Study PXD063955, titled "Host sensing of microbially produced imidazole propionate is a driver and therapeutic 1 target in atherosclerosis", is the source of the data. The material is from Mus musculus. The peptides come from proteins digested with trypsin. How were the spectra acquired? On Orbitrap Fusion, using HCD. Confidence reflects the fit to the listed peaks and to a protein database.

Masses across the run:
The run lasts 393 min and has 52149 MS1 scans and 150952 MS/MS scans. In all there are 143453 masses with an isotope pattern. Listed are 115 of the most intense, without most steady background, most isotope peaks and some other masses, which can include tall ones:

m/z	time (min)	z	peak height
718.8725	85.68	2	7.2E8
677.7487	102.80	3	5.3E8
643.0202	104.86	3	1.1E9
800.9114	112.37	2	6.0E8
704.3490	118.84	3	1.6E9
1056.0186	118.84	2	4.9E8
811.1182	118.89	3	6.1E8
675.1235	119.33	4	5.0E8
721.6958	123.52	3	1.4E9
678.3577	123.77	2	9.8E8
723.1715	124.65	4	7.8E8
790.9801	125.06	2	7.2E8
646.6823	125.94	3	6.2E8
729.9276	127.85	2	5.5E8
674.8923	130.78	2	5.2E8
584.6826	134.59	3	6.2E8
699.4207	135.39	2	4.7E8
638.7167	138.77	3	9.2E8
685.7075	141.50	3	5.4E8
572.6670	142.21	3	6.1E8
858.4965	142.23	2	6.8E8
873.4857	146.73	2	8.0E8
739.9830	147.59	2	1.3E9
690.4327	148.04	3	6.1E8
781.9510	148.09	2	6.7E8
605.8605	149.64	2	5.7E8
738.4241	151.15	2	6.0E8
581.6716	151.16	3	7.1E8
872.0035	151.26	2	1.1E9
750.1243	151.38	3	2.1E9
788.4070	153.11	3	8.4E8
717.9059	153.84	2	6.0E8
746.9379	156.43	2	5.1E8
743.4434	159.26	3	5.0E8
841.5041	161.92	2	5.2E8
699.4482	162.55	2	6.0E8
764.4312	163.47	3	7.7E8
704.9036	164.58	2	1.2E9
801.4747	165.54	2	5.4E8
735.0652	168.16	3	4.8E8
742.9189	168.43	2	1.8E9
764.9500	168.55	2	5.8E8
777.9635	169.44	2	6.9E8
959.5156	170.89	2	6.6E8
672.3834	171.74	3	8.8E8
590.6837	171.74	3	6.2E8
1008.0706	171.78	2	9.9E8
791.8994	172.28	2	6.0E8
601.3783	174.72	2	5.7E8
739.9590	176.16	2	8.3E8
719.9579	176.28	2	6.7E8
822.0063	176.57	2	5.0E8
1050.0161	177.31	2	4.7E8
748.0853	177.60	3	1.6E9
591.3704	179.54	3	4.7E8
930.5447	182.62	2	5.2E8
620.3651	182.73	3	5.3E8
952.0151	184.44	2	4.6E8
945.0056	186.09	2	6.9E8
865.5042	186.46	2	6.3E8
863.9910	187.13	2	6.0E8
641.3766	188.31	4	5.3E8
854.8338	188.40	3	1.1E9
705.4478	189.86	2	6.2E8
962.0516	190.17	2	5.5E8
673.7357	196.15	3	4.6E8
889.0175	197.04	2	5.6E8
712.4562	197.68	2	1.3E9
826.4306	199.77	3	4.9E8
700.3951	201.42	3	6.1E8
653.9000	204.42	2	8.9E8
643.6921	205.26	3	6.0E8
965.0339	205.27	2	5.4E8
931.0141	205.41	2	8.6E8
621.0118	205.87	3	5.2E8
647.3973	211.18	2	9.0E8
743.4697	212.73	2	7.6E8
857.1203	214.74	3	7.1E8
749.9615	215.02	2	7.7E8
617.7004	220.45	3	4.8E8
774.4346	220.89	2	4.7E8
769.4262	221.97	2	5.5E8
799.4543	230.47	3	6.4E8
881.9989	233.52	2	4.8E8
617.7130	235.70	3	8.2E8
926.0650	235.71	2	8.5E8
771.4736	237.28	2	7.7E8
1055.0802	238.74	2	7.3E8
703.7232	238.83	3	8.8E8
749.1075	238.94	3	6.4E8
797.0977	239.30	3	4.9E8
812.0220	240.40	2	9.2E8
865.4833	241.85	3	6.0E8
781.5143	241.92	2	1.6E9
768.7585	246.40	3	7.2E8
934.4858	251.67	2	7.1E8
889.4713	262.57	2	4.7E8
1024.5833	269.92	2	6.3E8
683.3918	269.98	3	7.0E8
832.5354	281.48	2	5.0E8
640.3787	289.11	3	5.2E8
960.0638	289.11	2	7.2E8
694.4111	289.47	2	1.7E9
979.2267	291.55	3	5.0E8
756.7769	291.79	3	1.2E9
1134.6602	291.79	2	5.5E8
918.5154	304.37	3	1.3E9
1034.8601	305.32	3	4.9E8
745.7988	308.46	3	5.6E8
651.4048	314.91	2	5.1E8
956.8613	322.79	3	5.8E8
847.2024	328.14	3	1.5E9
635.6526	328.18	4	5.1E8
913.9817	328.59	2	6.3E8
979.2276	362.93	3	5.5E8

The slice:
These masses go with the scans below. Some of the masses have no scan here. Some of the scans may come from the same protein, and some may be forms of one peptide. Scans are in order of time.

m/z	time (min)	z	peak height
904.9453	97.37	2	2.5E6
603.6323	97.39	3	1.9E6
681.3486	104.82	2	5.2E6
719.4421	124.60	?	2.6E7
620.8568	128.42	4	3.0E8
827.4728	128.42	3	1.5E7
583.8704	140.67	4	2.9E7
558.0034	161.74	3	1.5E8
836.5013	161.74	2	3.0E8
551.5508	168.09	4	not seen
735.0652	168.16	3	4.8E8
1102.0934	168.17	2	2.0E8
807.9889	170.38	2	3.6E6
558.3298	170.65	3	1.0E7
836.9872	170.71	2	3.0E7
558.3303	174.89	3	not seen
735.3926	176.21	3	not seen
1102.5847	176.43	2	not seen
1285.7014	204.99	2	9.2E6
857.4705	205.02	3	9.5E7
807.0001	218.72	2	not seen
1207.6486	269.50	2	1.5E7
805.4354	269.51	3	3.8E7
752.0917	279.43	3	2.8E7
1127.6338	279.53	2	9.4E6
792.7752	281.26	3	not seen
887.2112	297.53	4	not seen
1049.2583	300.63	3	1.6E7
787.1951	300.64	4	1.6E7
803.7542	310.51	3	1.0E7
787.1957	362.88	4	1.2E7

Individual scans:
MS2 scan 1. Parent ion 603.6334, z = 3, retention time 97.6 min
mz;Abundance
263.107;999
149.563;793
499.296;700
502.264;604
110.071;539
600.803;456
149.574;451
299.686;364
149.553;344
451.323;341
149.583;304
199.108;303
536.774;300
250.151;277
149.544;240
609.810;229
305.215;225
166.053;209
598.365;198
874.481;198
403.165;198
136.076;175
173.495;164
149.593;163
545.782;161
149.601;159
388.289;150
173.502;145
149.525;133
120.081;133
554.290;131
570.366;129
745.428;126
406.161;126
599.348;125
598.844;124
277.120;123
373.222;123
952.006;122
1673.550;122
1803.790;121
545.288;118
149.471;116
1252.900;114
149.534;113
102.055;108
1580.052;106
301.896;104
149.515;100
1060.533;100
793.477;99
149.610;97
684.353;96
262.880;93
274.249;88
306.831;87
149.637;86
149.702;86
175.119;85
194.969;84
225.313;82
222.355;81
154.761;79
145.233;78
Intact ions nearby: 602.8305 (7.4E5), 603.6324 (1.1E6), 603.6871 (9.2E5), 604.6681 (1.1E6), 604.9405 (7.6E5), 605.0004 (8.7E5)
Candidate: (tmtpro)-GHVFEESQVAGTPM(ox) (98%)
Protein: Elongation factor 2 (Eef2, P58252)
Ion assignments:
166.053,y1 +M(ox)
263.107,y2 +P
499.296,b2 +(tmtpro)-GH
250.151,b2^2+
598.365,b3 +V
299.686,b3^2+
745.428,b4 +F
373.222,b4^2+
874.481,b5 +E
502.264,b6^2+ +E
545.782,b7^2+ +S
609.810,b8^2+ +Q
199.108,y2-CH4SO
403.165,y4-H2O
536.774,b7-H2O^2+
600.803,b8-H2O^2+
570.366,a3
277.120,FE internal
406.161,FEE internal
102.055,E immonium
110.071,H immonium
120.081,F immonium
305.215,cleaved tag

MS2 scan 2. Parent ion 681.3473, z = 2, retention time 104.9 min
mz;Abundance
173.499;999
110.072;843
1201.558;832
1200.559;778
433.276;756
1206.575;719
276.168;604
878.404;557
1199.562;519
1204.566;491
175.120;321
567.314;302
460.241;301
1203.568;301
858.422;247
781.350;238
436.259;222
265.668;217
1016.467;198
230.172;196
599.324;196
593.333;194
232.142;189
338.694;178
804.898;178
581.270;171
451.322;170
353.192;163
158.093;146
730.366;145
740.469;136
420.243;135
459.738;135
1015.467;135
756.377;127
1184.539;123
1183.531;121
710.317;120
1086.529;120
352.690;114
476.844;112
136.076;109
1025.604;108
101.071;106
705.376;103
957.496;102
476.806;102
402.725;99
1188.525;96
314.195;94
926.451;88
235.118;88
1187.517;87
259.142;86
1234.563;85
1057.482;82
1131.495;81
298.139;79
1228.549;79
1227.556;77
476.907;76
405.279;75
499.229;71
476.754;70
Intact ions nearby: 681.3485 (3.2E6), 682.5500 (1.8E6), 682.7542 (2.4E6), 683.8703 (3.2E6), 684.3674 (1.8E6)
Candidate: (tmtpro)-MYMQVETR (99%)
Protein: Cytochrome b-245 chaperone 1 (Cybc1, Q3TYS2)
Ion assignments:
175.120,y1 +R
276.168,y2 +T
926.451,y7
436.259,b1 +(tmtpro)-M
599.324,b2 +Y
730.366,b3 +M
858.422,b4 +Q
957.496,b5 +V
1086.529,b6 +E
158.093,y1-NH3
259.142,y2-NH3
101.071,Q immonium
136.076,Y immonium
Likely co-fragmented peptide: (tmtpro)-QPPLLGDHPAEYGEGR (3+), giving y2 232.142, y5 581.270, y6 710.317, b4 740.469, y7 781.350, y8 878.404, y9 1015.467, b7 1025.604, y11 1187.517

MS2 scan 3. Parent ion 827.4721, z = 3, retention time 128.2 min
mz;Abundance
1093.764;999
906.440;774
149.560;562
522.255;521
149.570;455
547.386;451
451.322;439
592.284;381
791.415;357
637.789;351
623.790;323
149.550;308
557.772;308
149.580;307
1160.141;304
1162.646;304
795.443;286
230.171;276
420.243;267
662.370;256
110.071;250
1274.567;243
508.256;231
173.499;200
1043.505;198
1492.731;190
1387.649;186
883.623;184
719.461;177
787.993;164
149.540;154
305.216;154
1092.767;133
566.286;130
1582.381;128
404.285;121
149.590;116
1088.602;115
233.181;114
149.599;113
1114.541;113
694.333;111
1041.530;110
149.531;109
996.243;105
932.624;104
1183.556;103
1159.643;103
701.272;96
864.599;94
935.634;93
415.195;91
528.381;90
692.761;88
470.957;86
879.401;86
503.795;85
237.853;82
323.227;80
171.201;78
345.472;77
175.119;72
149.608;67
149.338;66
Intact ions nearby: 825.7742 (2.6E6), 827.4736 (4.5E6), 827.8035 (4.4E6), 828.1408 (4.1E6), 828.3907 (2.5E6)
Candidate: (tmtpro)-DLEEDHAC(cam)IPIK(tmtpro)K(tmtpro) (99%)
Protein: Elongation factor 2 (Eef2, P58252)
Ion assignments:
451.322,y1 +K(tmtpro)
883.623,y2 +K(tmtpro)
1093.764,y4 +PI
547.386,y4^2+
719.461,y7^2+ +AC(cam)I
787.993,y8^2+ +H
420.243,b1 +(tmtpro)-D
662.370,b3 +LE
791.415,b4 +E
906.440,b5 +D
1043.505,b6 +H
522.255,b6^2+
1114.541,b7 +A
557.772,b7^2+
1274.567,b8 +C(cam)
637.789,b8^2+
1387.649,b9 +I
694.333,b9^2+
110.071,H immonium
305.216,cleaved tag

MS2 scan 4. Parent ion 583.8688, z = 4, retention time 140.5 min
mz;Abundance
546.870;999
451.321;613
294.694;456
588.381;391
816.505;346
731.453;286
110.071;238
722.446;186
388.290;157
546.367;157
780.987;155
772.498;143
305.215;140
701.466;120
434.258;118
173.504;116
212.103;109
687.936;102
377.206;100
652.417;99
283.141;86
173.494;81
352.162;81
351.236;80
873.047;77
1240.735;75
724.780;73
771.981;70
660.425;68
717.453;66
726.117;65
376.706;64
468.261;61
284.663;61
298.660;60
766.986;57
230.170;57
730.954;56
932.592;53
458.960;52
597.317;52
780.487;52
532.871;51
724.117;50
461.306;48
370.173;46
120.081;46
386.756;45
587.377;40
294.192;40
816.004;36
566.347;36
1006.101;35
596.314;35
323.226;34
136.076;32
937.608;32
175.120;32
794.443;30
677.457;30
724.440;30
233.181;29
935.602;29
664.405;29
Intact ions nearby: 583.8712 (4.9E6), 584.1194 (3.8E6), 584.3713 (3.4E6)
Candidate: (tmtpro)-ELLK(tmtpro)PNASVALHK(tmtpro) (99%)
Protein: 26S proteasome regulatory subunit 6B (Psmc4, P54775)
Ion assignments:
451.321,y1 +K(tmtpro)
588.381,y2 +H
294.694,y2^2+
701.466,y3 +L
351.236,y3^2+
772.498,y4 +A
386.756,y4^2+
1240.735,y9
434.258,b1 +(tmtpro)-E
660.425,b3 +LL
546.870,b4^2+ +K(tmtpro)
652.417,b6^2+ +PN
687.936,b7^2+ +A
731.453,b8^2+ +S
780.987,b9^2+ +V
816.505,b10^2+ +A
873.047,b11^2+ +L
722.446,b8-H2O^2+
771.981,b9-H2O^2+
212.103,PN internal
283.141,PNA internal
370.173,PNAS internal
110.071,H immonium
305.215,cleaved tag

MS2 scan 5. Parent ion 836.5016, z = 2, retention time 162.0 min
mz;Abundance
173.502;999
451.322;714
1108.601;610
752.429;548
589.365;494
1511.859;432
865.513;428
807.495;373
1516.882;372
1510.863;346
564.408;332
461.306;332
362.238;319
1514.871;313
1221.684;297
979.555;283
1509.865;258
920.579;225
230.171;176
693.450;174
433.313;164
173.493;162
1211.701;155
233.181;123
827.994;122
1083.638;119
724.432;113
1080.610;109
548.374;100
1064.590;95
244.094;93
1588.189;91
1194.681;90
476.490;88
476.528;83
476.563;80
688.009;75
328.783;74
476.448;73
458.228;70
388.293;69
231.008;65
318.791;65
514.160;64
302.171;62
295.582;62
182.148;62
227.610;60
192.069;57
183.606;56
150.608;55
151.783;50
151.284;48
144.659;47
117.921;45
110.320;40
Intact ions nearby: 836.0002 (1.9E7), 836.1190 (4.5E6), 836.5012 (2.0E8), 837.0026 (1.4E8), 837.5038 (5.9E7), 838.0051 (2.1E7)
Candidate: (tmtpro)-GVQYLNEIK(tmtpro) (99%)
Protein: Elongation factor 2 (Eef2, P58252)
Ion assignments:
451.322,y1 +K(tmtpro)
564.408,y2 +I
693.450,y3 +E
807.495,y4 +N
920.579,y5 +L
1083.638,y6 +Y
1211.701,y7 +Q
362.238,b1 +(tmtpro)-G
461.306,b2 +V
589.365,b3 +Q
752.429,b4 +Y
865.513,b5 +L
979.555,b6 +N
1108.601,b7 +E
1221.684,b8 +I
1194.681,y7-NH3
433.313,a2
724.432,a4
1080.610,a7
827.994,prec-NH3^2+
244.094,NE internal

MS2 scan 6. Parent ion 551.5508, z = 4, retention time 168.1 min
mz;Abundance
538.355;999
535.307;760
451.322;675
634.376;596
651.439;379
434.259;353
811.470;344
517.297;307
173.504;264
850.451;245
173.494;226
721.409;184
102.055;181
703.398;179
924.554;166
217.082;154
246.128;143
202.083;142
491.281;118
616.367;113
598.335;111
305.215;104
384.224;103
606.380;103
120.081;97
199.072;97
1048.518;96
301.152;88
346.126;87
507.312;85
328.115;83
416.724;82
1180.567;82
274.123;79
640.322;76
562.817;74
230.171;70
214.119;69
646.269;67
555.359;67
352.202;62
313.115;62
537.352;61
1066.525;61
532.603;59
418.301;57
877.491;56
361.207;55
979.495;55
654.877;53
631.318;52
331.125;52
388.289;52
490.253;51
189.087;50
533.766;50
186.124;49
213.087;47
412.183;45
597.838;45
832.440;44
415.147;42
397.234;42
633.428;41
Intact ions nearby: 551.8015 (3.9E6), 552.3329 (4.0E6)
Candidate: (tmtpro)-ETVSEESNVLC(cam)LSK(tmtpro) (99%)
Protein: Elongation factor 2 (Eef2, P58252)
Ion assignments:
451.322,y1 +K(tmtpro)
538.355,y2 +S
651.439,y3 +L
811.470,y4 +C(cam)
924.554,y5 +L
434.259,b1 +(tmtpro)-E
535.307,b2 +T
634.376,b3 +V
721.409,b4 +S
850.451,b5 +E
979.495,b6 +E
1066.525,b7 +S
1180.567,b8 +N
633.428,y3-H2O
397.234,y4-H2O^2+
517.297,b2-H2O
616.367,b3-H2O
703.398,b4-H2O
832.440,b5-H2O
1048.518,b7-H2O
507.312,a2
606.380,a3
186.124,NV-CO internal
189.087,SE-CO internal
199.072,SE-H2O internal
202.083,SN internal
214.119,NV internal
217.082,SE internal
246.128,LC(cam)-CO internal
274.123,LC(cam) internal
301.152,SNV internal
313.115,ESN-H2O internal
328.115,SEE-H2O internal
331.125,ESN internal
346.126,SEE internal
102.055,E immonium
305.215,cleaved tag

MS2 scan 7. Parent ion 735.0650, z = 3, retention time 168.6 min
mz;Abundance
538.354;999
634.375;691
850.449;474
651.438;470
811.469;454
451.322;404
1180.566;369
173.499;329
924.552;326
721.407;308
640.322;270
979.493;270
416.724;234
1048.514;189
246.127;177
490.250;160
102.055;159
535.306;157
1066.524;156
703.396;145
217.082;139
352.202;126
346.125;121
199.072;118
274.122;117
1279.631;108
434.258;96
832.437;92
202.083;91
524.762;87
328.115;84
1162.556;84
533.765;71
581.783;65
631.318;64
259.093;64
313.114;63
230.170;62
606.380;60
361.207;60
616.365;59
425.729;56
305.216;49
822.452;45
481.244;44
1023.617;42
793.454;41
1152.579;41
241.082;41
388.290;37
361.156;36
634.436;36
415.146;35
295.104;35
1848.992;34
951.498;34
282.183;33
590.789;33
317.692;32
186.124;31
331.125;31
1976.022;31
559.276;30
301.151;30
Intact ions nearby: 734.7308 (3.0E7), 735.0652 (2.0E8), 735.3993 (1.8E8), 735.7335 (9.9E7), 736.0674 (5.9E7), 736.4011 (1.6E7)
Same neutral mass as scan 6, in a different charge state and at about the same time. Shared peaks include that scan's b6, b7, b8, y1, y2, y3, y4 and y5.
Candidate: (tmtpro)-ETVSEESNVLC(cam)LSK(tmtpro) (99%)
Protein: Elongation factor 2 (Eef2, P58252)
Ion assignments:
451.322,y1 +K(tmtpro)
538.354,y2 +S
651.438,y3 +L
811.469,y4 +C(cam)
924.552,y5 +L
1023.617,y6 +V
434.258,b1 +(tmtpro)-E
535.306,b2 +T
634.375,b3 +V
721.407,b4 +S
850.449,b5 +E
979.493,b6 +E
1066.524,b7 +S
1180.566,b8 +N
1279.631,b9 +V
793.454,y4-H2O
616.365,b3-H2O
703.396,b4-H2O
832.437,b5-H2O
1048.514,b7-H2O
1162.556,b8-H2O
606.380,a3
822.452,a5
951.498,a6
1152.579,a8
199.072,SE-H2O internal
202.083,SN internal
217.082,SE internal
241.082,EE-H2O internal
246.127,LC(cam)-CO internal
259.093,EE internal
274.122,LC(cam) internal
301.151,SNV internal
313.114,ESN-H2O internal
328.115,SEE-H2O internal
331.125,ESN internal
346.125,SEE internal
361.156,C(cam)LS internal
102.055,E immonium
305.216,cleaved tag

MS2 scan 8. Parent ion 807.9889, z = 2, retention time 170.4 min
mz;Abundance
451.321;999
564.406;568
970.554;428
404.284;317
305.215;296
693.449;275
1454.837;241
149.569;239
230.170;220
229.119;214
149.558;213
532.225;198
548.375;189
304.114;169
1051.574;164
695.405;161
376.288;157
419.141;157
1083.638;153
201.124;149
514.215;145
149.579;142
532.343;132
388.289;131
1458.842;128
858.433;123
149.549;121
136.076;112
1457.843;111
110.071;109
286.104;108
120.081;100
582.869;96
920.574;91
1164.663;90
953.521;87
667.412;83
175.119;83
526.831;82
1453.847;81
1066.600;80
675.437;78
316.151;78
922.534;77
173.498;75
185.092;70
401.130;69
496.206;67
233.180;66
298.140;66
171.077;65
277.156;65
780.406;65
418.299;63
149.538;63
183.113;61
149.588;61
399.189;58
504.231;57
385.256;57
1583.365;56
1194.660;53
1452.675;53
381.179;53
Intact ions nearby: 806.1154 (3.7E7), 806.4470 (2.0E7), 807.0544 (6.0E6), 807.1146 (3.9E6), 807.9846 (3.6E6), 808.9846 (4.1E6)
Relative to scan 5, the neutral mass is about 57.03 Da lighter. The peaks in common include that scan's y1, y2, y3, y5 and y6. Shifted by that mass: scan 5's b2 to 404.284 (b1 here), b3 to 532.343 (b2 here), b4 to 695.405 (b3 here), b6 to 922.534 (b5 here), b7 to 1051.574 (b6 here).
Candidate: (tmtpro)-VQYLNEIK(tmtpro) (99%)
Protein: Elongation factor 2 (Eef2, P58252)
Ion assignments:
451.321,y1 +K(tmtpro)
564.406,y2 +I
693.449,y3 +E
920.574,y5 +LN
1083.638,y6 +Y
404.284,b1 +(tmtpro)-V
532.343,b2 +Q
695.405,b3 +Y
922.534,b5 +LN
1051.574,b6 +E
1164.663,b7 +I
675.437,y3-H2O
376.288,a1
667.412,a3
136.076,Y immonium
305.215,cleaved tag

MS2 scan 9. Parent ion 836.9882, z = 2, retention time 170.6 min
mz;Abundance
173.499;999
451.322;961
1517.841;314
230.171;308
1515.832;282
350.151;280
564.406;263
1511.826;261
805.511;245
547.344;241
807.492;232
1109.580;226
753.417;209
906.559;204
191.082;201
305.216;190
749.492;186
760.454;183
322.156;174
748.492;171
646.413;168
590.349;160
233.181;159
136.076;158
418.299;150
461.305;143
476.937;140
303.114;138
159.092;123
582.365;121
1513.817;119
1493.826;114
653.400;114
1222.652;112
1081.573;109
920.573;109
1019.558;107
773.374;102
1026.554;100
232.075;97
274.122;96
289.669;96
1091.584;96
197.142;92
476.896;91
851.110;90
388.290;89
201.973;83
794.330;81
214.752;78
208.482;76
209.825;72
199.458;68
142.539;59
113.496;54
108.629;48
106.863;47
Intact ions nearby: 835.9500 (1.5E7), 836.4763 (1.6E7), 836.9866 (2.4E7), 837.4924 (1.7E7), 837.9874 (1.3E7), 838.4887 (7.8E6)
Relative to scan 5, this peptide measures about 0.97 Da heavier. The peaks in common include scan 5's b2, y1, y2, y4 and y5. Shifted by that mass: that scan's b3 to 590.349, b4 to 753.417, b7 to 1109.580.
Candidate: (tmtpro)-GVQ(deam)YLNEIK(tmtpro) (99%)
Protein: Elongation factor 2 (Eef2, P58252)
Ion assignments:
451.322,y1 +K(tmtpro)
564.406,y2 +I
807.492,y4 +NE
920.573,y5 +L
461.305,b2 +(tmtpro)-GV
590.349,b3 +Q(deam)
753.417,b4 +Y
1109.580,b7 +LNE
1091.584,b7-H2O
136.076,Y immonium
305.216,cleaved tag

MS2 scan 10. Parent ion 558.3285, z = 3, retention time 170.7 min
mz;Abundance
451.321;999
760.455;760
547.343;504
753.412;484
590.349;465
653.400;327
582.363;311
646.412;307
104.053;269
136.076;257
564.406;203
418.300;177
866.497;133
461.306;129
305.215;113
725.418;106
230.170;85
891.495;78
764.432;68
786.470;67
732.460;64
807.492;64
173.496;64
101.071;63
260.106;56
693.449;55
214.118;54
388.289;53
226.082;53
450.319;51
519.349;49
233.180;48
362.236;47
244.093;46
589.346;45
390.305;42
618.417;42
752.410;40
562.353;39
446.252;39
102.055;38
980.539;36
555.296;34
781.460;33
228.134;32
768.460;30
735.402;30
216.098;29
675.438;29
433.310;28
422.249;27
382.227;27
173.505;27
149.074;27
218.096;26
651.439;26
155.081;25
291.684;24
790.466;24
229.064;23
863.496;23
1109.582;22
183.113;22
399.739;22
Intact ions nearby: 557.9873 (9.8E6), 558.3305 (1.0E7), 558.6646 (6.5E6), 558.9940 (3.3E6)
Same neutral mass as scan 9, in a different charge state and at about the same time. Shared peaks include scan 9's b2, b3, b4, b7, y1, y2 and y4.
Candidate: (tmtpro)-GVQ(deam)YLNEIK(tmtpro) (99%)
Protein: Elongation factor 2 (Eef2, P58252)
Ion assignments:
451.321,y1 +K(tmtpro)
564.406,y2 +I
693.449,y3 +E
807.492,y4 +N
362.236,b1 +(tmtpro)-G
461.306,b2 +V
590.349,b3 +Q(deam)
753.412,b4 +Y
866.497,b5 +L
980.539,b6 +N
1109.582,b7 +E
675.438,y3-H2O
790.466,y4-NH3
735.402,b4-H2O
433.310,a2
562.353,a3
725.418,a4
216.098,NE-CO internal
226.082,NE-H2O internal
228.134,LN internal
244.093,NE internal
102.055,E immonium
136.076,Y immonium
305.215,cleaved tag

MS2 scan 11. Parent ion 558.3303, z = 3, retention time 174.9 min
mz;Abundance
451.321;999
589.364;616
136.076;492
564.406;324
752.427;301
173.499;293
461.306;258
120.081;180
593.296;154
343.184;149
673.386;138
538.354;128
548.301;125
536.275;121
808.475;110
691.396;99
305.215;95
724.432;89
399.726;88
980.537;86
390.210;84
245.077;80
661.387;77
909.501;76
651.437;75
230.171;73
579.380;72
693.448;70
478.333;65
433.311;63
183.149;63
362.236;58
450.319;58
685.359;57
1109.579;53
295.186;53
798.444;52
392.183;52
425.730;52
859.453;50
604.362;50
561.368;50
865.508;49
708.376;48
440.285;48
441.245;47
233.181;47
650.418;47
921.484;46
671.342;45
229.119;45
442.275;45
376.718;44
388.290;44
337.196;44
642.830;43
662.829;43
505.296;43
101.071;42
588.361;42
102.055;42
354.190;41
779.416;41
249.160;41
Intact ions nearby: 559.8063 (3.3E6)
The same precursor as scan 10, but 4 min later. A modification may sit on another residue here, which would move the fragments between the two sites. Recurring here: that scan's b1, b2, b6, b7, y1, y2 and y3.
Candidate: (tmtpro)-GVQYLN(deam)EIK(tmtpro) (99%)
Protein: Elongation factor 2 (Eef2, P58252)
Ion assignments:
451.321,y1 +K(tmtpro)
564.406,y2 +I
693.448,y3 +E
808.475,y4 +N(deam)
362.236,b1 +(tmtpro)-G
461.306,b2 +V
589.364,b3 +Q
752.427,b4 +Y
865.508,b5 +L
980.537,b6 +N(deam)
1109.579,b7 +E
433.311,a2
561.368,a3
724.432,a4
229.119,LN(deam) internal
245.077,N(deam)E internal
392.183,YLN(deam) internal
101.071,Q immonium
102.055,E immonium
136.076,Y immonium
305.215,cleaved tag

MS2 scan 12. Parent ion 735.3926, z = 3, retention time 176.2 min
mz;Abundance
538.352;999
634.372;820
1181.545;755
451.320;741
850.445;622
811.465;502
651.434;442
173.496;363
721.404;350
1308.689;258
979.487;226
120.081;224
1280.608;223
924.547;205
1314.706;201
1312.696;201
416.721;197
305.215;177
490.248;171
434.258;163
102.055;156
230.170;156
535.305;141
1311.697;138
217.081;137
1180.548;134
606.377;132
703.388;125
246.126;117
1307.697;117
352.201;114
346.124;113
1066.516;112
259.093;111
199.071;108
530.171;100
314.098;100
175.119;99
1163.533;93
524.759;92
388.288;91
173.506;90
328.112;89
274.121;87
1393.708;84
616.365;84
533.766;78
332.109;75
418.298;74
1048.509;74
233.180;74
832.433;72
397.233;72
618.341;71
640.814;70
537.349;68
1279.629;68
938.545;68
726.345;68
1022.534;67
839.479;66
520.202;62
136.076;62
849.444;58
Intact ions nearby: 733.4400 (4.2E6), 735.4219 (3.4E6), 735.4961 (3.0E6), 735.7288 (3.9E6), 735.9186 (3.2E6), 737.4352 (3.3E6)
Compared with scan 6, the neutral mass is about 0.98 Da heavier. The peaks in common include scan 6's b5, b6, b7, y1, y2, y3, y4 and y5. Moved by the same mass: scan 6's b8 to 1181.545.
Candidate: (tmtpro)-ETVSEESN(deam)VLC(cam)LSK(tmtpro) (99%)
Protein: Elongation factor 2 (Eef2, P58252)
Ion assignments:
451.320,y1 +K(tmtpro)
538.352,y2 +S
651.434,y3 +L
811.465,y4 +C(cam)
924.547,y5 +L
434.258,b1 +(tmtpro)-E
535.305,b2 +T
634.372,b3 +V
721.404,b4 +S
850.445,b5 +E
979.487,b6 +E
1066.516,b7 +S
1181.545,b8 +N(deam)
1280.608,b9 +V
1393.708,b10 +L
397.233,y4-H2O^2+
616.365,b3-H2O
703.388,b4-H2O
832.433,b5-H2O
1048.509,b7-H2O
1163.533,b8-H2O
606.377,a3
199.071,SE-H2O internal
217.081,SE internal
246.126,LC(cam)-CO internal
259.093,EE internal
274.121,LC(cam) internal
314.098,ESN(deam)-H2O internal
328.112,SEE-H2O internal
332.109,ESN(deam) internal
346.124,SEE internal
102.055,E immonium
305.215,cleaved tag

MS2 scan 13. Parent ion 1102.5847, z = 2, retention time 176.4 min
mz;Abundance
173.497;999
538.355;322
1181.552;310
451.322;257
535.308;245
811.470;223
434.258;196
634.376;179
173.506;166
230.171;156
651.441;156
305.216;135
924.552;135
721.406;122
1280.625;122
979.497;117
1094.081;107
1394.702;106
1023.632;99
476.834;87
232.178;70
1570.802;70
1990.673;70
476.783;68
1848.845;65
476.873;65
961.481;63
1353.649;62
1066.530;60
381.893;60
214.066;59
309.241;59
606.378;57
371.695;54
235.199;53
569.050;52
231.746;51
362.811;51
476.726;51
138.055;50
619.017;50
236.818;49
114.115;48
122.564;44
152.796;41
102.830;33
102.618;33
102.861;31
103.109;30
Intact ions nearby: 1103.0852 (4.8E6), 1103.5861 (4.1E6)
The same neutral mass as scan 12, at another charge and at about the same time. Shared peaks include that scan's b7, b8, b9, y1, y2, y3, y4 and y5.
Candidate: (tmtpro)-ETVSEESN(deam)VLC(cam)LSK(tmtpro) (99%)
Protein: Elongation factor 2 (Eef2, P58252)
Ion assignments:
451.322,y1 +K(tmtpro)
538.355,y2 +S
651.441,y3 +L
811.470,y4 +C(cam)
924.552,y5 +L
1023.632,y6 +V
1570.802,y11
434.258,b1 +(tmtpro)-E
535.308,b2 +T
634.376,b3 +V
721.406,b4 +S
979.497,b6 +EE
1066.530,b7 +S
1181.552,b8 +N(deam)
1280.625,b9 +V
961.481,b6-H2O
606.378,a3
1094.081,prec-NH3^2+
305.216,cleaved tag

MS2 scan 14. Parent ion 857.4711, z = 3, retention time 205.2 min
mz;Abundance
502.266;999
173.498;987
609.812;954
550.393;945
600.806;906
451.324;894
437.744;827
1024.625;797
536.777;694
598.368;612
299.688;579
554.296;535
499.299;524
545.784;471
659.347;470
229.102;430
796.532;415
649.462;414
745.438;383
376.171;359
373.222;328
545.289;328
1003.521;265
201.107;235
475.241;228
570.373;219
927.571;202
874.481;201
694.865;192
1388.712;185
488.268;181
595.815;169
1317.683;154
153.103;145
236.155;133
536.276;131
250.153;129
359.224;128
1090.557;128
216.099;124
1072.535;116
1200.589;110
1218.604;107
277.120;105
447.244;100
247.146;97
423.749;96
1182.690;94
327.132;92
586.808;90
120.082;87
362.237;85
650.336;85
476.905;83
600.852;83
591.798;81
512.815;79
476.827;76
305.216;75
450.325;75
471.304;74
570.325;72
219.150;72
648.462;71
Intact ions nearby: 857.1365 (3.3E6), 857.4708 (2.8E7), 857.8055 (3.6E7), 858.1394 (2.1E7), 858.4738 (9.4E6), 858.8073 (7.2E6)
Against scan 1, this peptide measures about 761.51 Da heavier. The peaks in common include scan 1's b3, b3^2+, b4, b4^2+, b5, b6^2+, b7^2+ and b8^2+. Moved by the same mass: scan 1's y1 to 927.571 (y5 here), y2 to 1024.625 (y6 here).
Candidate: (tmtpro)-GHVFEESQVAGTPMFVVK(tmtpro) (99%)
Protein: Elongation factor 2 (Eef2, P58252)
Ion assignments:
451.324,y1 +K(tmtpro)
550.393,y2 +V
649.462,y3 +V
796.532,y4 +F
927.571,y5 +M
1024.625,y6 +P
512.815,y6^2+
1182.690,y8 +GT
362.237,b1 +(tmtpro)-G
499.299,b2 +H
250.153,b2^2+
598.368,b3 +V
299.688,b3^2+
745.438,b4 +F
373.222,b4^2+
874.481,b5 +E
437.744,b5^2+
1003.521,b6 +E
502.266,b6^2+
1090.557,b7 +S
545.784,b7^2+
609.812,b8^2+ +Q
1317.683,b9 +V
659.347,b9^2+
1388.712,b10 +A
694.865,b10^2+
536.777,b7-H2O^2+
600.806,b8-H2O^2+
650.336,b9-H2O^2+
471.304,a2
570.373,a3
201.107,PM-CO internal
216.099,SQ internal
219.150,VF-CO internal
229.102,PM internal
247.146,VF internal
277.120,FE internal
376.171,PMF internal
475.241,PMFV internal
120.082,F immonium
305.216,cleaved tag

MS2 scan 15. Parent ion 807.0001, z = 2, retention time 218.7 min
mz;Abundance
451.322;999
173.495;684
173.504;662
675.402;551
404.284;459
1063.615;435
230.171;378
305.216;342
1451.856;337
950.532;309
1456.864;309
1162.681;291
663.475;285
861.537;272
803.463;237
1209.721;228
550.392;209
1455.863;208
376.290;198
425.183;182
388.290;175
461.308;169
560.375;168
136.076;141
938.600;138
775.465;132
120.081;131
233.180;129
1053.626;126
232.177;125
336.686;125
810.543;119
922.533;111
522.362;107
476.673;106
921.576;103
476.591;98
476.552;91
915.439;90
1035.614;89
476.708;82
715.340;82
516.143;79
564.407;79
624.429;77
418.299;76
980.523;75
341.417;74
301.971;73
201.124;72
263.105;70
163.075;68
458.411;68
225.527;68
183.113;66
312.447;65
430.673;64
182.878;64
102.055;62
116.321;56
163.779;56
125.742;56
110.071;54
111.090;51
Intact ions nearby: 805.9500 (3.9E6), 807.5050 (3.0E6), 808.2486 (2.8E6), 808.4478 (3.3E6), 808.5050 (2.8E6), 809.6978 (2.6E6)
Candidate: (tmtpro)-VGVDQFLVK(tmtpro) (99%)
Protein: Elongation factor 2 (Eef2, P58252)
Ion assignments:
451.322,y1 +K(tmtpro)
550.392,y2 +V
663.475,y3 +L
810.543,y4 +F
938.600,y5 +Q
1053.626,y6 +D
1209.721,y8 +GV
404.284,b1 +(tmtpro)-V
461.308,b2 +G
560.375,b3 +V
675.402,b4 +D
803.463,b5 +Q
950.532,b6 +F
1063.615,b7 +L
1162.681,b8 +V
921.576,y5-NH3
1035.614,y6-H2O
376.290,a1
775.465,a5
922.533,a6
120.081,F immonium
305.216,cleaved tag

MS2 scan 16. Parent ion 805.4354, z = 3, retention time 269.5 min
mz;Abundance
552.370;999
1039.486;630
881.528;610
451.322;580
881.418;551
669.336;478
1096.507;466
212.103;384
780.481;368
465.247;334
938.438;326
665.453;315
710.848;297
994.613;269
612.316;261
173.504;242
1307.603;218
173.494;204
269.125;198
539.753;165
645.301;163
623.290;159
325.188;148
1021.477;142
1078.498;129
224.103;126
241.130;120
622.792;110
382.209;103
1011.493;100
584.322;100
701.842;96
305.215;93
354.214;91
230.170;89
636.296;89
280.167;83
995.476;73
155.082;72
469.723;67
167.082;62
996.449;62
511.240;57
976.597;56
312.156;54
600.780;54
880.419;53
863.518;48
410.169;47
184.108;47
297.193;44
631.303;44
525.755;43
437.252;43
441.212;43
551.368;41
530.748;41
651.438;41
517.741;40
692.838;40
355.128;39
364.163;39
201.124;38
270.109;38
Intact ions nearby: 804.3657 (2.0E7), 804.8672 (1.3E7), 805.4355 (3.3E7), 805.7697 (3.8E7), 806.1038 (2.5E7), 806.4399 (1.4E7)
Candidate: (tmtpro)-C(cam)FGPDGTGPNILTDITK(tmtpro) (99%)
Protein: Elongation factor 2 (Eef2, P58252)
Ion assignments:
451.322,y1 +K(tmtpro)
552.370,y2 +T
665.453,y3 +I
780.481,y4 +D
881.528,y5 +T
994.613,y6 +L
465.247,b1 +(tmtpro)-C(cam)
612.316,b2 +F
669.336,b3 +G
881.418,b5 +PD
938.438,b6 +G
1039.486,b7 +T
1096.507,b8 +G
1307.603,b10 +PN
863.518,y5-H2O
976.597,y6-H2O
1021.477,b7-H2O
1078.498,b8-H2O
437.252,a1
584.322,a2
1011.493,a7
155.082,GP internal
184.108,PN-CO internal
212.103,PN internal
269.125,GPN internal
270.109,GPD internal
325.188,PNI internal
382.209,GPNI internal
305.215,cleaved tag

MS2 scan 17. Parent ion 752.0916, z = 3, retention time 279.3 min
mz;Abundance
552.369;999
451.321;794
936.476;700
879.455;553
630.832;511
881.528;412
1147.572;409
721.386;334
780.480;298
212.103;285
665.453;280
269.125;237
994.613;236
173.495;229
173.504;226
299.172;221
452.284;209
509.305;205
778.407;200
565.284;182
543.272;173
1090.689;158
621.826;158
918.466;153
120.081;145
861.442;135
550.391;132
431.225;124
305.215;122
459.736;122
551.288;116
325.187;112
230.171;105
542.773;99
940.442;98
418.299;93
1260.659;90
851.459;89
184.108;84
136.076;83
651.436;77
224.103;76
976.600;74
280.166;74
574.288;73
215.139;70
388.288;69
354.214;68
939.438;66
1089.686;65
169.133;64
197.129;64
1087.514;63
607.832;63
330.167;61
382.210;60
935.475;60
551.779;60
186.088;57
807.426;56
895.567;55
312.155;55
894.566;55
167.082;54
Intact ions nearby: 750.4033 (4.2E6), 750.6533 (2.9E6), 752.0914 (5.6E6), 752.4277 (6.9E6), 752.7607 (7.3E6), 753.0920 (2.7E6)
Relative to scan 16, the neutral mass is about 160.03 Da lighter. Shared peaks include scan 16's y1, y2, y3, y4, y5 and y6. Moved by the same mass: scan 16's b2 to 452.284 (b1 here), b3 to 509.305 (b2 here), b5 to 721.386 (b4 here), b6 to 778.407 (b5 here), b7 to 879.455 (b6 here).
Candidate: (tmtpro)-FGPDGTGPNILTDITK(tmtpro) (99%)
Protein: Elongation factor 2 (Eef2, P58252)
Ion assignments:
451.321,y1 +K(tmtpro)
552.369,y2 +T
665.453,y3 +I
780.480,y4 +D
881.528,y5 +T
994.613,y6 +L
452.284,b1 +(tmtpro)-F
509.305,b2 +G
721.386,b4 +PD
778.407,b5 +G
879.455,b6 +T
936.476,b7 +G
1147.572,b9 +PN
1260.659,b10 +I
976.600,y6-H2O
1089.686,y7-H2O
861.442,b6-H2O
918.466,b7-H2O
851.459,a6
184.108,PN-CO internal
197.129,LT-H2O internal
212.103,PN internal
215.139,LT internal
269.125,GPN internal
312.155,LTD-H2O internal
325.187,PNI internal
330.167,LTD internal
382.210,GPNI internal
120.081,F immonium
305.215,cleaved tag

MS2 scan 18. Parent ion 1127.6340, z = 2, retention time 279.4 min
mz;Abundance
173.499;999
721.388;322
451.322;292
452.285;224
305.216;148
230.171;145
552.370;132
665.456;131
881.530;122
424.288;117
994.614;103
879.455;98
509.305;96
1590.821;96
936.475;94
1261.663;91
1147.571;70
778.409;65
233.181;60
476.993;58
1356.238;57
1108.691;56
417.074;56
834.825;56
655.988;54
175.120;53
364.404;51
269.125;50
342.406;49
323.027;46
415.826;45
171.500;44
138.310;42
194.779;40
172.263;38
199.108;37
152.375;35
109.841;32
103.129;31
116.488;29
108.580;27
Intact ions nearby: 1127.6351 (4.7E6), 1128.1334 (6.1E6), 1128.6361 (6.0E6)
Same neutral mass as scan 17, at another charge and at about the same time. The peaks in common include that scan's b6, b7, b9, y1, y2, y3, y5 and y6.
Candidate: (tmtpro)-FGPDGTGPNILTDITK(tmtpro) (99%)
Protein: Elongation factor 2 (Eef2, P58252)
Ion assignments:
451.322,y1 +K(tmtpro)
552.370,y2 +T
665.456,y3 +I
881.530,y5 +TD
994.614,y6 +L
452.285,b1 +(tmtpro)-F
509.305,b2 +G
721.388,b4 +PD
778.409,b5 +G
879.455,b6 +T
936.475,b7 +G
1147.571,b9 +PN
424.288,a1
269.125,GPN internal
305.216,cleaved tag

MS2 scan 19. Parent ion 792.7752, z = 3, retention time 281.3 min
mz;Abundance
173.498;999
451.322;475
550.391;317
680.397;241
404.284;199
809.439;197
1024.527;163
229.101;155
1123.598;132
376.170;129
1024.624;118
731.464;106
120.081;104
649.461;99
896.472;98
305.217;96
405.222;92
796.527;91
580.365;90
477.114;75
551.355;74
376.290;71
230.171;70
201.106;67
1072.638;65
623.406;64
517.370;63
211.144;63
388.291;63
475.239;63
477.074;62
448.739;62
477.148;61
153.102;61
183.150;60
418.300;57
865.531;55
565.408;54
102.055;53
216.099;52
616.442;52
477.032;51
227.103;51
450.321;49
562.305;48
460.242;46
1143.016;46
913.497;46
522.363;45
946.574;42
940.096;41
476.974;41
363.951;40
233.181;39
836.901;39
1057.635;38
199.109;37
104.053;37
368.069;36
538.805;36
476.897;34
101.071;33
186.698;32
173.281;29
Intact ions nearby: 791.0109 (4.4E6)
Against scan 14, the neutral mass is about 194.09 Da lighter. Shared peaks include scan 14's y1, y2, y3, y4 and y6. Shifted by that mass: scan 14's b3 to 404.284 (b1 here), b4 to 551.355 (b2 here), b5 to 680.397 (b3 here), b6 to 809.439 (b4 here), b7 to 896.472 (b5 here).
Candidate: (tmtpro)-VFEESQVAGTPMFVVK(tmtpro) (99%)
Protein: Elongation factor 2 (Eef2, P58252)
Ion assignments:
451.322,y1 +K(tmtpro)
550.391,y2 +V
649.461,y3 +V
796.527,y4 +F
1024.624,y6 +PM
913.497,y14^2+
404.284,b1 +(tmtpro)-V
551.355,b2 +F
680.397,b3 +E
809.439,b4 +E
896.472,b5 +S
1024.527,b6 +Q
1123.598,b7 +V
376.290,a1
376.170,PMF internal
475.239,PMFV internal
101.071,Q immonium
102.055,E immonium
104.053,M immonium
120.081,F immonium
305.217,cleaved tag

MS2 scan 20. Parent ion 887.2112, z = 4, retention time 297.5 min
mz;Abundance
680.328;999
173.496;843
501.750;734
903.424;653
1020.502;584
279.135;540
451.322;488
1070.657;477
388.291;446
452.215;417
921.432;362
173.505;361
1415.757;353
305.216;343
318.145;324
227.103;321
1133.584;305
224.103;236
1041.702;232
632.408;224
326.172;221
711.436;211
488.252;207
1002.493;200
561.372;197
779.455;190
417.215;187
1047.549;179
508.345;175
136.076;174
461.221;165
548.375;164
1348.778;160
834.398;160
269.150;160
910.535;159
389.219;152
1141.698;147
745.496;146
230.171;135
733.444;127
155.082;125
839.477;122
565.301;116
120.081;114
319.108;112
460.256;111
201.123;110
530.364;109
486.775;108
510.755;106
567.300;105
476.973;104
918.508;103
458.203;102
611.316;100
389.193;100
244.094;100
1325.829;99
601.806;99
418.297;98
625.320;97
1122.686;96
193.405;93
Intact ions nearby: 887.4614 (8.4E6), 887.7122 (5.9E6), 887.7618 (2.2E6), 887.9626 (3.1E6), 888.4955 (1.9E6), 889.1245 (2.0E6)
Candidate: (tmtpro)-MEDPGSVLSTAC(cam)GTPGYVAPEVLAQK(tmtpro)PY (90%)
Protein: Calcium/calmodulin-dependent protein kinase type 1 (Camk1, Q91YS8)
Ion assignments:
279.135,y2 +PY
711.436,y3 +K(tmtpro)
910.535,y5 +AQ
1122.686,y7 +VL
1348.778,y9 +PE
918.508,y14^2+
565.301,b2 +(tmtpro)-ME
680.328,b3 +D
834.398,b5 +PG
921.432,b6 +S
1020.502,b7 +V
1133.584,b8 +L
903.424,b6-H2O
1002.493,b7-H2O
318.145,PGY internal
319.108,C(cam)GT internal
326.172,PEV internal
417.215,PGYV internal
488.252,PGYVA internal
632.408,AQK(tmtpro) internal
136.076,Y immonium
305.216,cleaved tag

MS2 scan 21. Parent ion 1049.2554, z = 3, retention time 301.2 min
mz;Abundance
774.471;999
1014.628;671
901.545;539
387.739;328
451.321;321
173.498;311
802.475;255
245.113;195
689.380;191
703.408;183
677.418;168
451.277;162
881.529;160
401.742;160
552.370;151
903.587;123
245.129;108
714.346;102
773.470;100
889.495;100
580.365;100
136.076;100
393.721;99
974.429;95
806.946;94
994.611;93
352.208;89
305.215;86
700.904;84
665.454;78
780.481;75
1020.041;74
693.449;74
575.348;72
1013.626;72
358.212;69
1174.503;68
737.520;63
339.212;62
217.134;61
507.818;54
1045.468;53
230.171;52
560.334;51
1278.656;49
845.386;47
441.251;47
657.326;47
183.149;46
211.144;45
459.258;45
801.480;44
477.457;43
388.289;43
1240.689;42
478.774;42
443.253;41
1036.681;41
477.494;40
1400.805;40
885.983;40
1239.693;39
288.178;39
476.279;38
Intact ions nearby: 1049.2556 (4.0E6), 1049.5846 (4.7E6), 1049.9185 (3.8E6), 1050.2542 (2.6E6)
Against scan 16, this peptide measures about 731.46 Da heavier. The peaks in common include scan 16's y1, y2, y3, y4, y5 and y6. Shifted by that mass: that scan's b3 to 1400.805 (b6 here).
Candidate: (tmtpro)-K(tmtpro)IWC(cam)FGPDGTGPNILTDITK(tmtpro) (99%)
Protein: Elongation factor 2 (Eef2, P58252)
Ion assignments:
451.321,y1 +K(tmtpro)
552.370,y2 +T
665.454,y3 +I
780.481,y4 +D
881.529,y5 +T
994.611,y6 +L
737.520,b1 +(tmtpro)-K(tmtpro)
1036.681,b3 +IW
1400.805,b6 +C(cam)FG
700.904,b6^2+
806.946,b8^2+ +PD
885.983,b10^2+ +GT
1020.041,b13^2+ +GPN
305.215,cleaved tag

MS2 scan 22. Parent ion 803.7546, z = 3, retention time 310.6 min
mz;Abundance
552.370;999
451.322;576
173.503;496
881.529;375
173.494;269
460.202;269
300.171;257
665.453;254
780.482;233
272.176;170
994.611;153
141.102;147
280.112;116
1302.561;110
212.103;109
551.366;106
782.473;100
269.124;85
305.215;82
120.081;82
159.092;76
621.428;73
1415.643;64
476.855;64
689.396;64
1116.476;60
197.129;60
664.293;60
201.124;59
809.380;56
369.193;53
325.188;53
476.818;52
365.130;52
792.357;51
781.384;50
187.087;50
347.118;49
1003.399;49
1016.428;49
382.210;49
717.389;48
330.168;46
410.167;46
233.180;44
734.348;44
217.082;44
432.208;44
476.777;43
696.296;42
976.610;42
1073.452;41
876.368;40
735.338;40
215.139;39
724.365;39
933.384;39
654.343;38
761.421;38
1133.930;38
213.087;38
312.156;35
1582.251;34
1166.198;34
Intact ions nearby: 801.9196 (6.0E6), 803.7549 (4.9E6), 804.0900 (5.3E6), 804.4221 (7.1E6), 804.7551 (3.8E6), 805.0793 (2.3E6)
Relative to scan 16, this peptide measures about 5.04 Da lighter. Recurring here: that scan's y1, y2, y3, y4, y5 and y6. Moved by the same mass: that scan's b1 to 460.202 (b3 here), b3 to 664.293 (b5 here), b5 to 876.368 (b7 here), b10 to 1302.561 (b12 here).
Candidate: IWC(cam)FGPDGTGPNILTDITK(tmtpro) (99%)
Protein: Elongation factor 2 (Eef2, P58252)
Ion assignments:
451.322,y1 +K(tmtpro)
552.370,y2 +T
665.453,y3 +I
780.482,y4 +D
881.529,y5 +T
994.611,y6 +L
300.171,b2 +IW
460.202,b3 +C(cam)
664.293,b5 +FG
876.368,b7 +PD
1302.561,b12
1415.643,b13 +I
976.610,y6-H2O
1016.428,b9-H2O
1073.452,b10-H2O
272.176,a2
432.208,a3
197.129,LT-H2O internal
212.103,PN internal
213.087,PD internal
215.139,LT internal
217.082,TD internal
269.124,GPN internal
312.156,LTD-H2O internal
325.188,PNI internal
330.168,LTD internal
347.118,WC(cam) internal
365.130,C(cam)FG internal
382.210,GPNI internal
654.343,PNILTD internal
120.081,F immonium
159.092,W immonium
305.215,cleaved tag

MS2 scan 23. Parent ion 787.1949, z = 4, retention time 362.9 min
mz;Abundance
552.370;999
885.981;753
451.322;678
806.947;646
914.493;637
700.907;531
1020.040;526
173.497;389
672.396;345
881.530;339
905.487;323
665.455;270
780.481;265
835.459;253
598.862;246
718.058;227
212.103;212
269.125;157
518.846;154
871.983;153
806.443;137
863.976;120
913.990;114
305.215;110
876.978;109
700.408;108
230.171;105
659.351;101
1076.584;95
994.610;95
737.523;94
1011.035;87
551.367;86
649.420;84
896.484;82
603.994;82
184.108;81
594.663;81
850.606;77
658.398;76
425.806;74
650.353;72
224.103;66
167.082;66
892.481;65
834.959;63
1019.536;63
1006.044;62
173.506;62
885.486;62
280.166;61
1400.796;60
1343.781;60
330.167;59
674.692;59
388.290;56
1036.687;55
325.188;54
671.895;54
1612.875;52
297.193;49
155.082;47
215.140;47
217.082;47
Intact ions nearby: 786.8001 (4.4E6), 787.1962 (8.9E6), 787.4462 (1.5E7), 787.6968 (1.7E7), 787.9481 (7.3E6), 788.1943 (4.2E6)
The same neutral mass as scan 21, in a different charge state, but 62 min later. The peaks in common include scan 21's b10^2+, b13^2+, y1, y2, y3, y4, y5 and y6.
Candidate: (tmtpro)-K(tmtpro)IWC(cam)FGPDGTGPNILTDITK(tmtpro) (99%)
Protein: Elongation factor 2 (Eef2, P58252)
Ion assignments:
451.322,y1 +K(tmtpro)
552.370,y2 +T
665.455,y3 +I
780.481,y4 +D
881.530,y5 +T
994.610,y6 +L
737.523,b1 +(tmtpro)-K(tmtpro)
850.606,b2 +I
425.806,b2^2+
1036.687,b3 +W
518.846,b3^2+
598.862,b4^2+ +C(cam)
1343.781,b5 +F
672.396,b5^2+
1400.796,b6 +G
700.907,b6^2+
1612.875,b8 +PD
806.947,b8^2+
835.459,b9^2+ +G
885.981,b10^2+ +T
914.493,b11^2+ +G
1020.040,b13^2+ +PN
1076.584,b14^2+ +I
876.978,b10-H2O^2+
905.487,b11-H2O^2+
1011.035,b13-H2O^2+
155.082,GP internal
184.108,PN-CO internal
212.103,PN internal
215.140,LT internal
217.082,TD internal
269.125,GPN internal
325.188,PNI internal
330.167,LTD internal
305.215,cleaved tag

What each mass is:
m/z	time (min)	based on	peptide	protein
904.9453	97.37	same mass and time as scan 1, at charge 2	(tmtpro)-GHVFEESQVAGTPM(ox)	Eef2
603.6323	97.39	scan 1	(tmtpro)-GHVFEESQVAGTPM(ox)	Eef2
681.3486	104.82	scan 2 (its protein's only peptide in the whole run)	(tmtpro)-MYMQVETR	Cybc1 (rests on one peptide)
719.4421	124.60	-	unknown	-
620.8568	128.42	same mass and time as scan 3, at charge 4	(tmtpro)-DLEEDHAC(cam)IPIK(tmtpro)K(tmtpro)	Eef2
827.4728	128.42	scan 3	(tmtpro)-DLEEDHAC(cam)IPIK(tmtpro)K(tmtpro)	Eef2
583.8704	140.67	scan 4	(tmtpro)-ELLK(tmtpro)PNASVALHK(tmtpro)	Psmc4
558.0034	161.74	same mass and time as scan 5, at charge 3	(tmtpro)-GVQYLNEIK(tmtpro)	Eef2
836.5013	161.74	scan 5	(tmtpro)-GVQYLNEIK(tmtpro)	Eef2
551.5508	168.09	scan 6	(tmtpro)-ETVSEESNVLC(cam)LSK(tmtpro)	Eef2
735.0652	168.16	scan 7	(tmtpro)-ETVSEESNVLC(cam)LSK(tmtpro)	Eef2
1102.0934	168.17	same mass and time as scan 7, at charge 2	(tmtpro)-ETVSEESNVLC(cam)LSK(tmtpro)	Eef2
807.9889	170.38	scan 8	(tmtpro)-VQYLNEIK(tmtpro)	Eef2
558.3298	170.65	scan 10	(tmtpro)-GVQ(deam)YLNEIK(tmtpro)	Eef2
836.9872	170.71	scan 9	(tmtpro)-GVQ(deam)YLNEIK(tmtpro)	Eef2
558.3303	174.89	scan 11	(tmtpro)-GVQYLN(deam)EIK(tmtpro)	Eef2
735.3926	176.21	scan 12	(tmtpro)-ETVSEESN(deam)VLC(cam)LSK(tmtpro)	Eef2
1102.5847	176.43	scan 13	(tmtpro)-ETVSEESN(deam)VLC(cam)LSK(tmtpro)	Eef2
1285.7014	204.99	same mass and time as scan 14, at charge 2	(tmtpro)-GHVFEESQVAGTPMFVVK(tmtpro)	Eef2
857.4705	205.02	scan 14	(tmtpro)-GHVFEESQVAGTPMFVVK(tmtpro)	Eef2
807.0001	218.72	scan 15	(tmtpro)-VGVDQFLVK(tmtpro)	Eef2
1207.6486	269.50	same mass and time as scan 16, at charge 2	(tmtpro)-C(cam)FGPDGTGPNILTDITK(tmtpro)	Eef2
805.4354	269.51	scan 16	(tmtpro)-C(cam)FGPDGTGPNILTDITK(tmtpro)	Eef2
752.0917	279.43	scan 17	(tmtpro)-FGPDGTGPNILTDITK(tmtpro)	Eef2
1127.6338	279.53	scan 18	(tmtpro)-FGPDGTGPNILTDITK(tmtpro)	Eef2
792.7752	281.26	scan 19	(tmtpro)-VFEESQVAGTPMFVVK(tmtpro)	Eef2
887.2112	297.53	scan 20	(tmtpro)-MEDPGSVLSTAC(cam)GTPGYVAPEVLAQK(tmtpro)PY	Camk1
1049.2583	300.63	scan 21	(tmtpro)-K(tmtpro)IWC(cam)FGPDGTGPNILTDITK(tmtpro)	Eef2
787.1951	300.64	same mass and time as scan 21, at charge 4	(tmtpro)-K(tmtpro)IWC(cam)FGPDGTGPNILTDITK(tmtpro)	Eef2
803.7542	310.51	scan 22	IWC(cam)FGPDGTGPNILTDITK(tmtpro)	Eef2
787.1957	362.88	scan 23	(tmtpro)-K(tmtpro)IWC(cam)FGPDGTGPNILTDITK(tmtpro)	Eef2

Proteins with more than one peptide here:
- Scans 1, 3, 5, 6, 7, 8, 9, 10, 11, 12, 13, 14, 15, 16, 17, 18, 19, 21, 22 and 23: 12 peptides of Elongation factor 2 (Eef2, P58252). These scans cover residues 473-481, 560-572, 581-594, 648-676 and 768-785 of its 858 residues.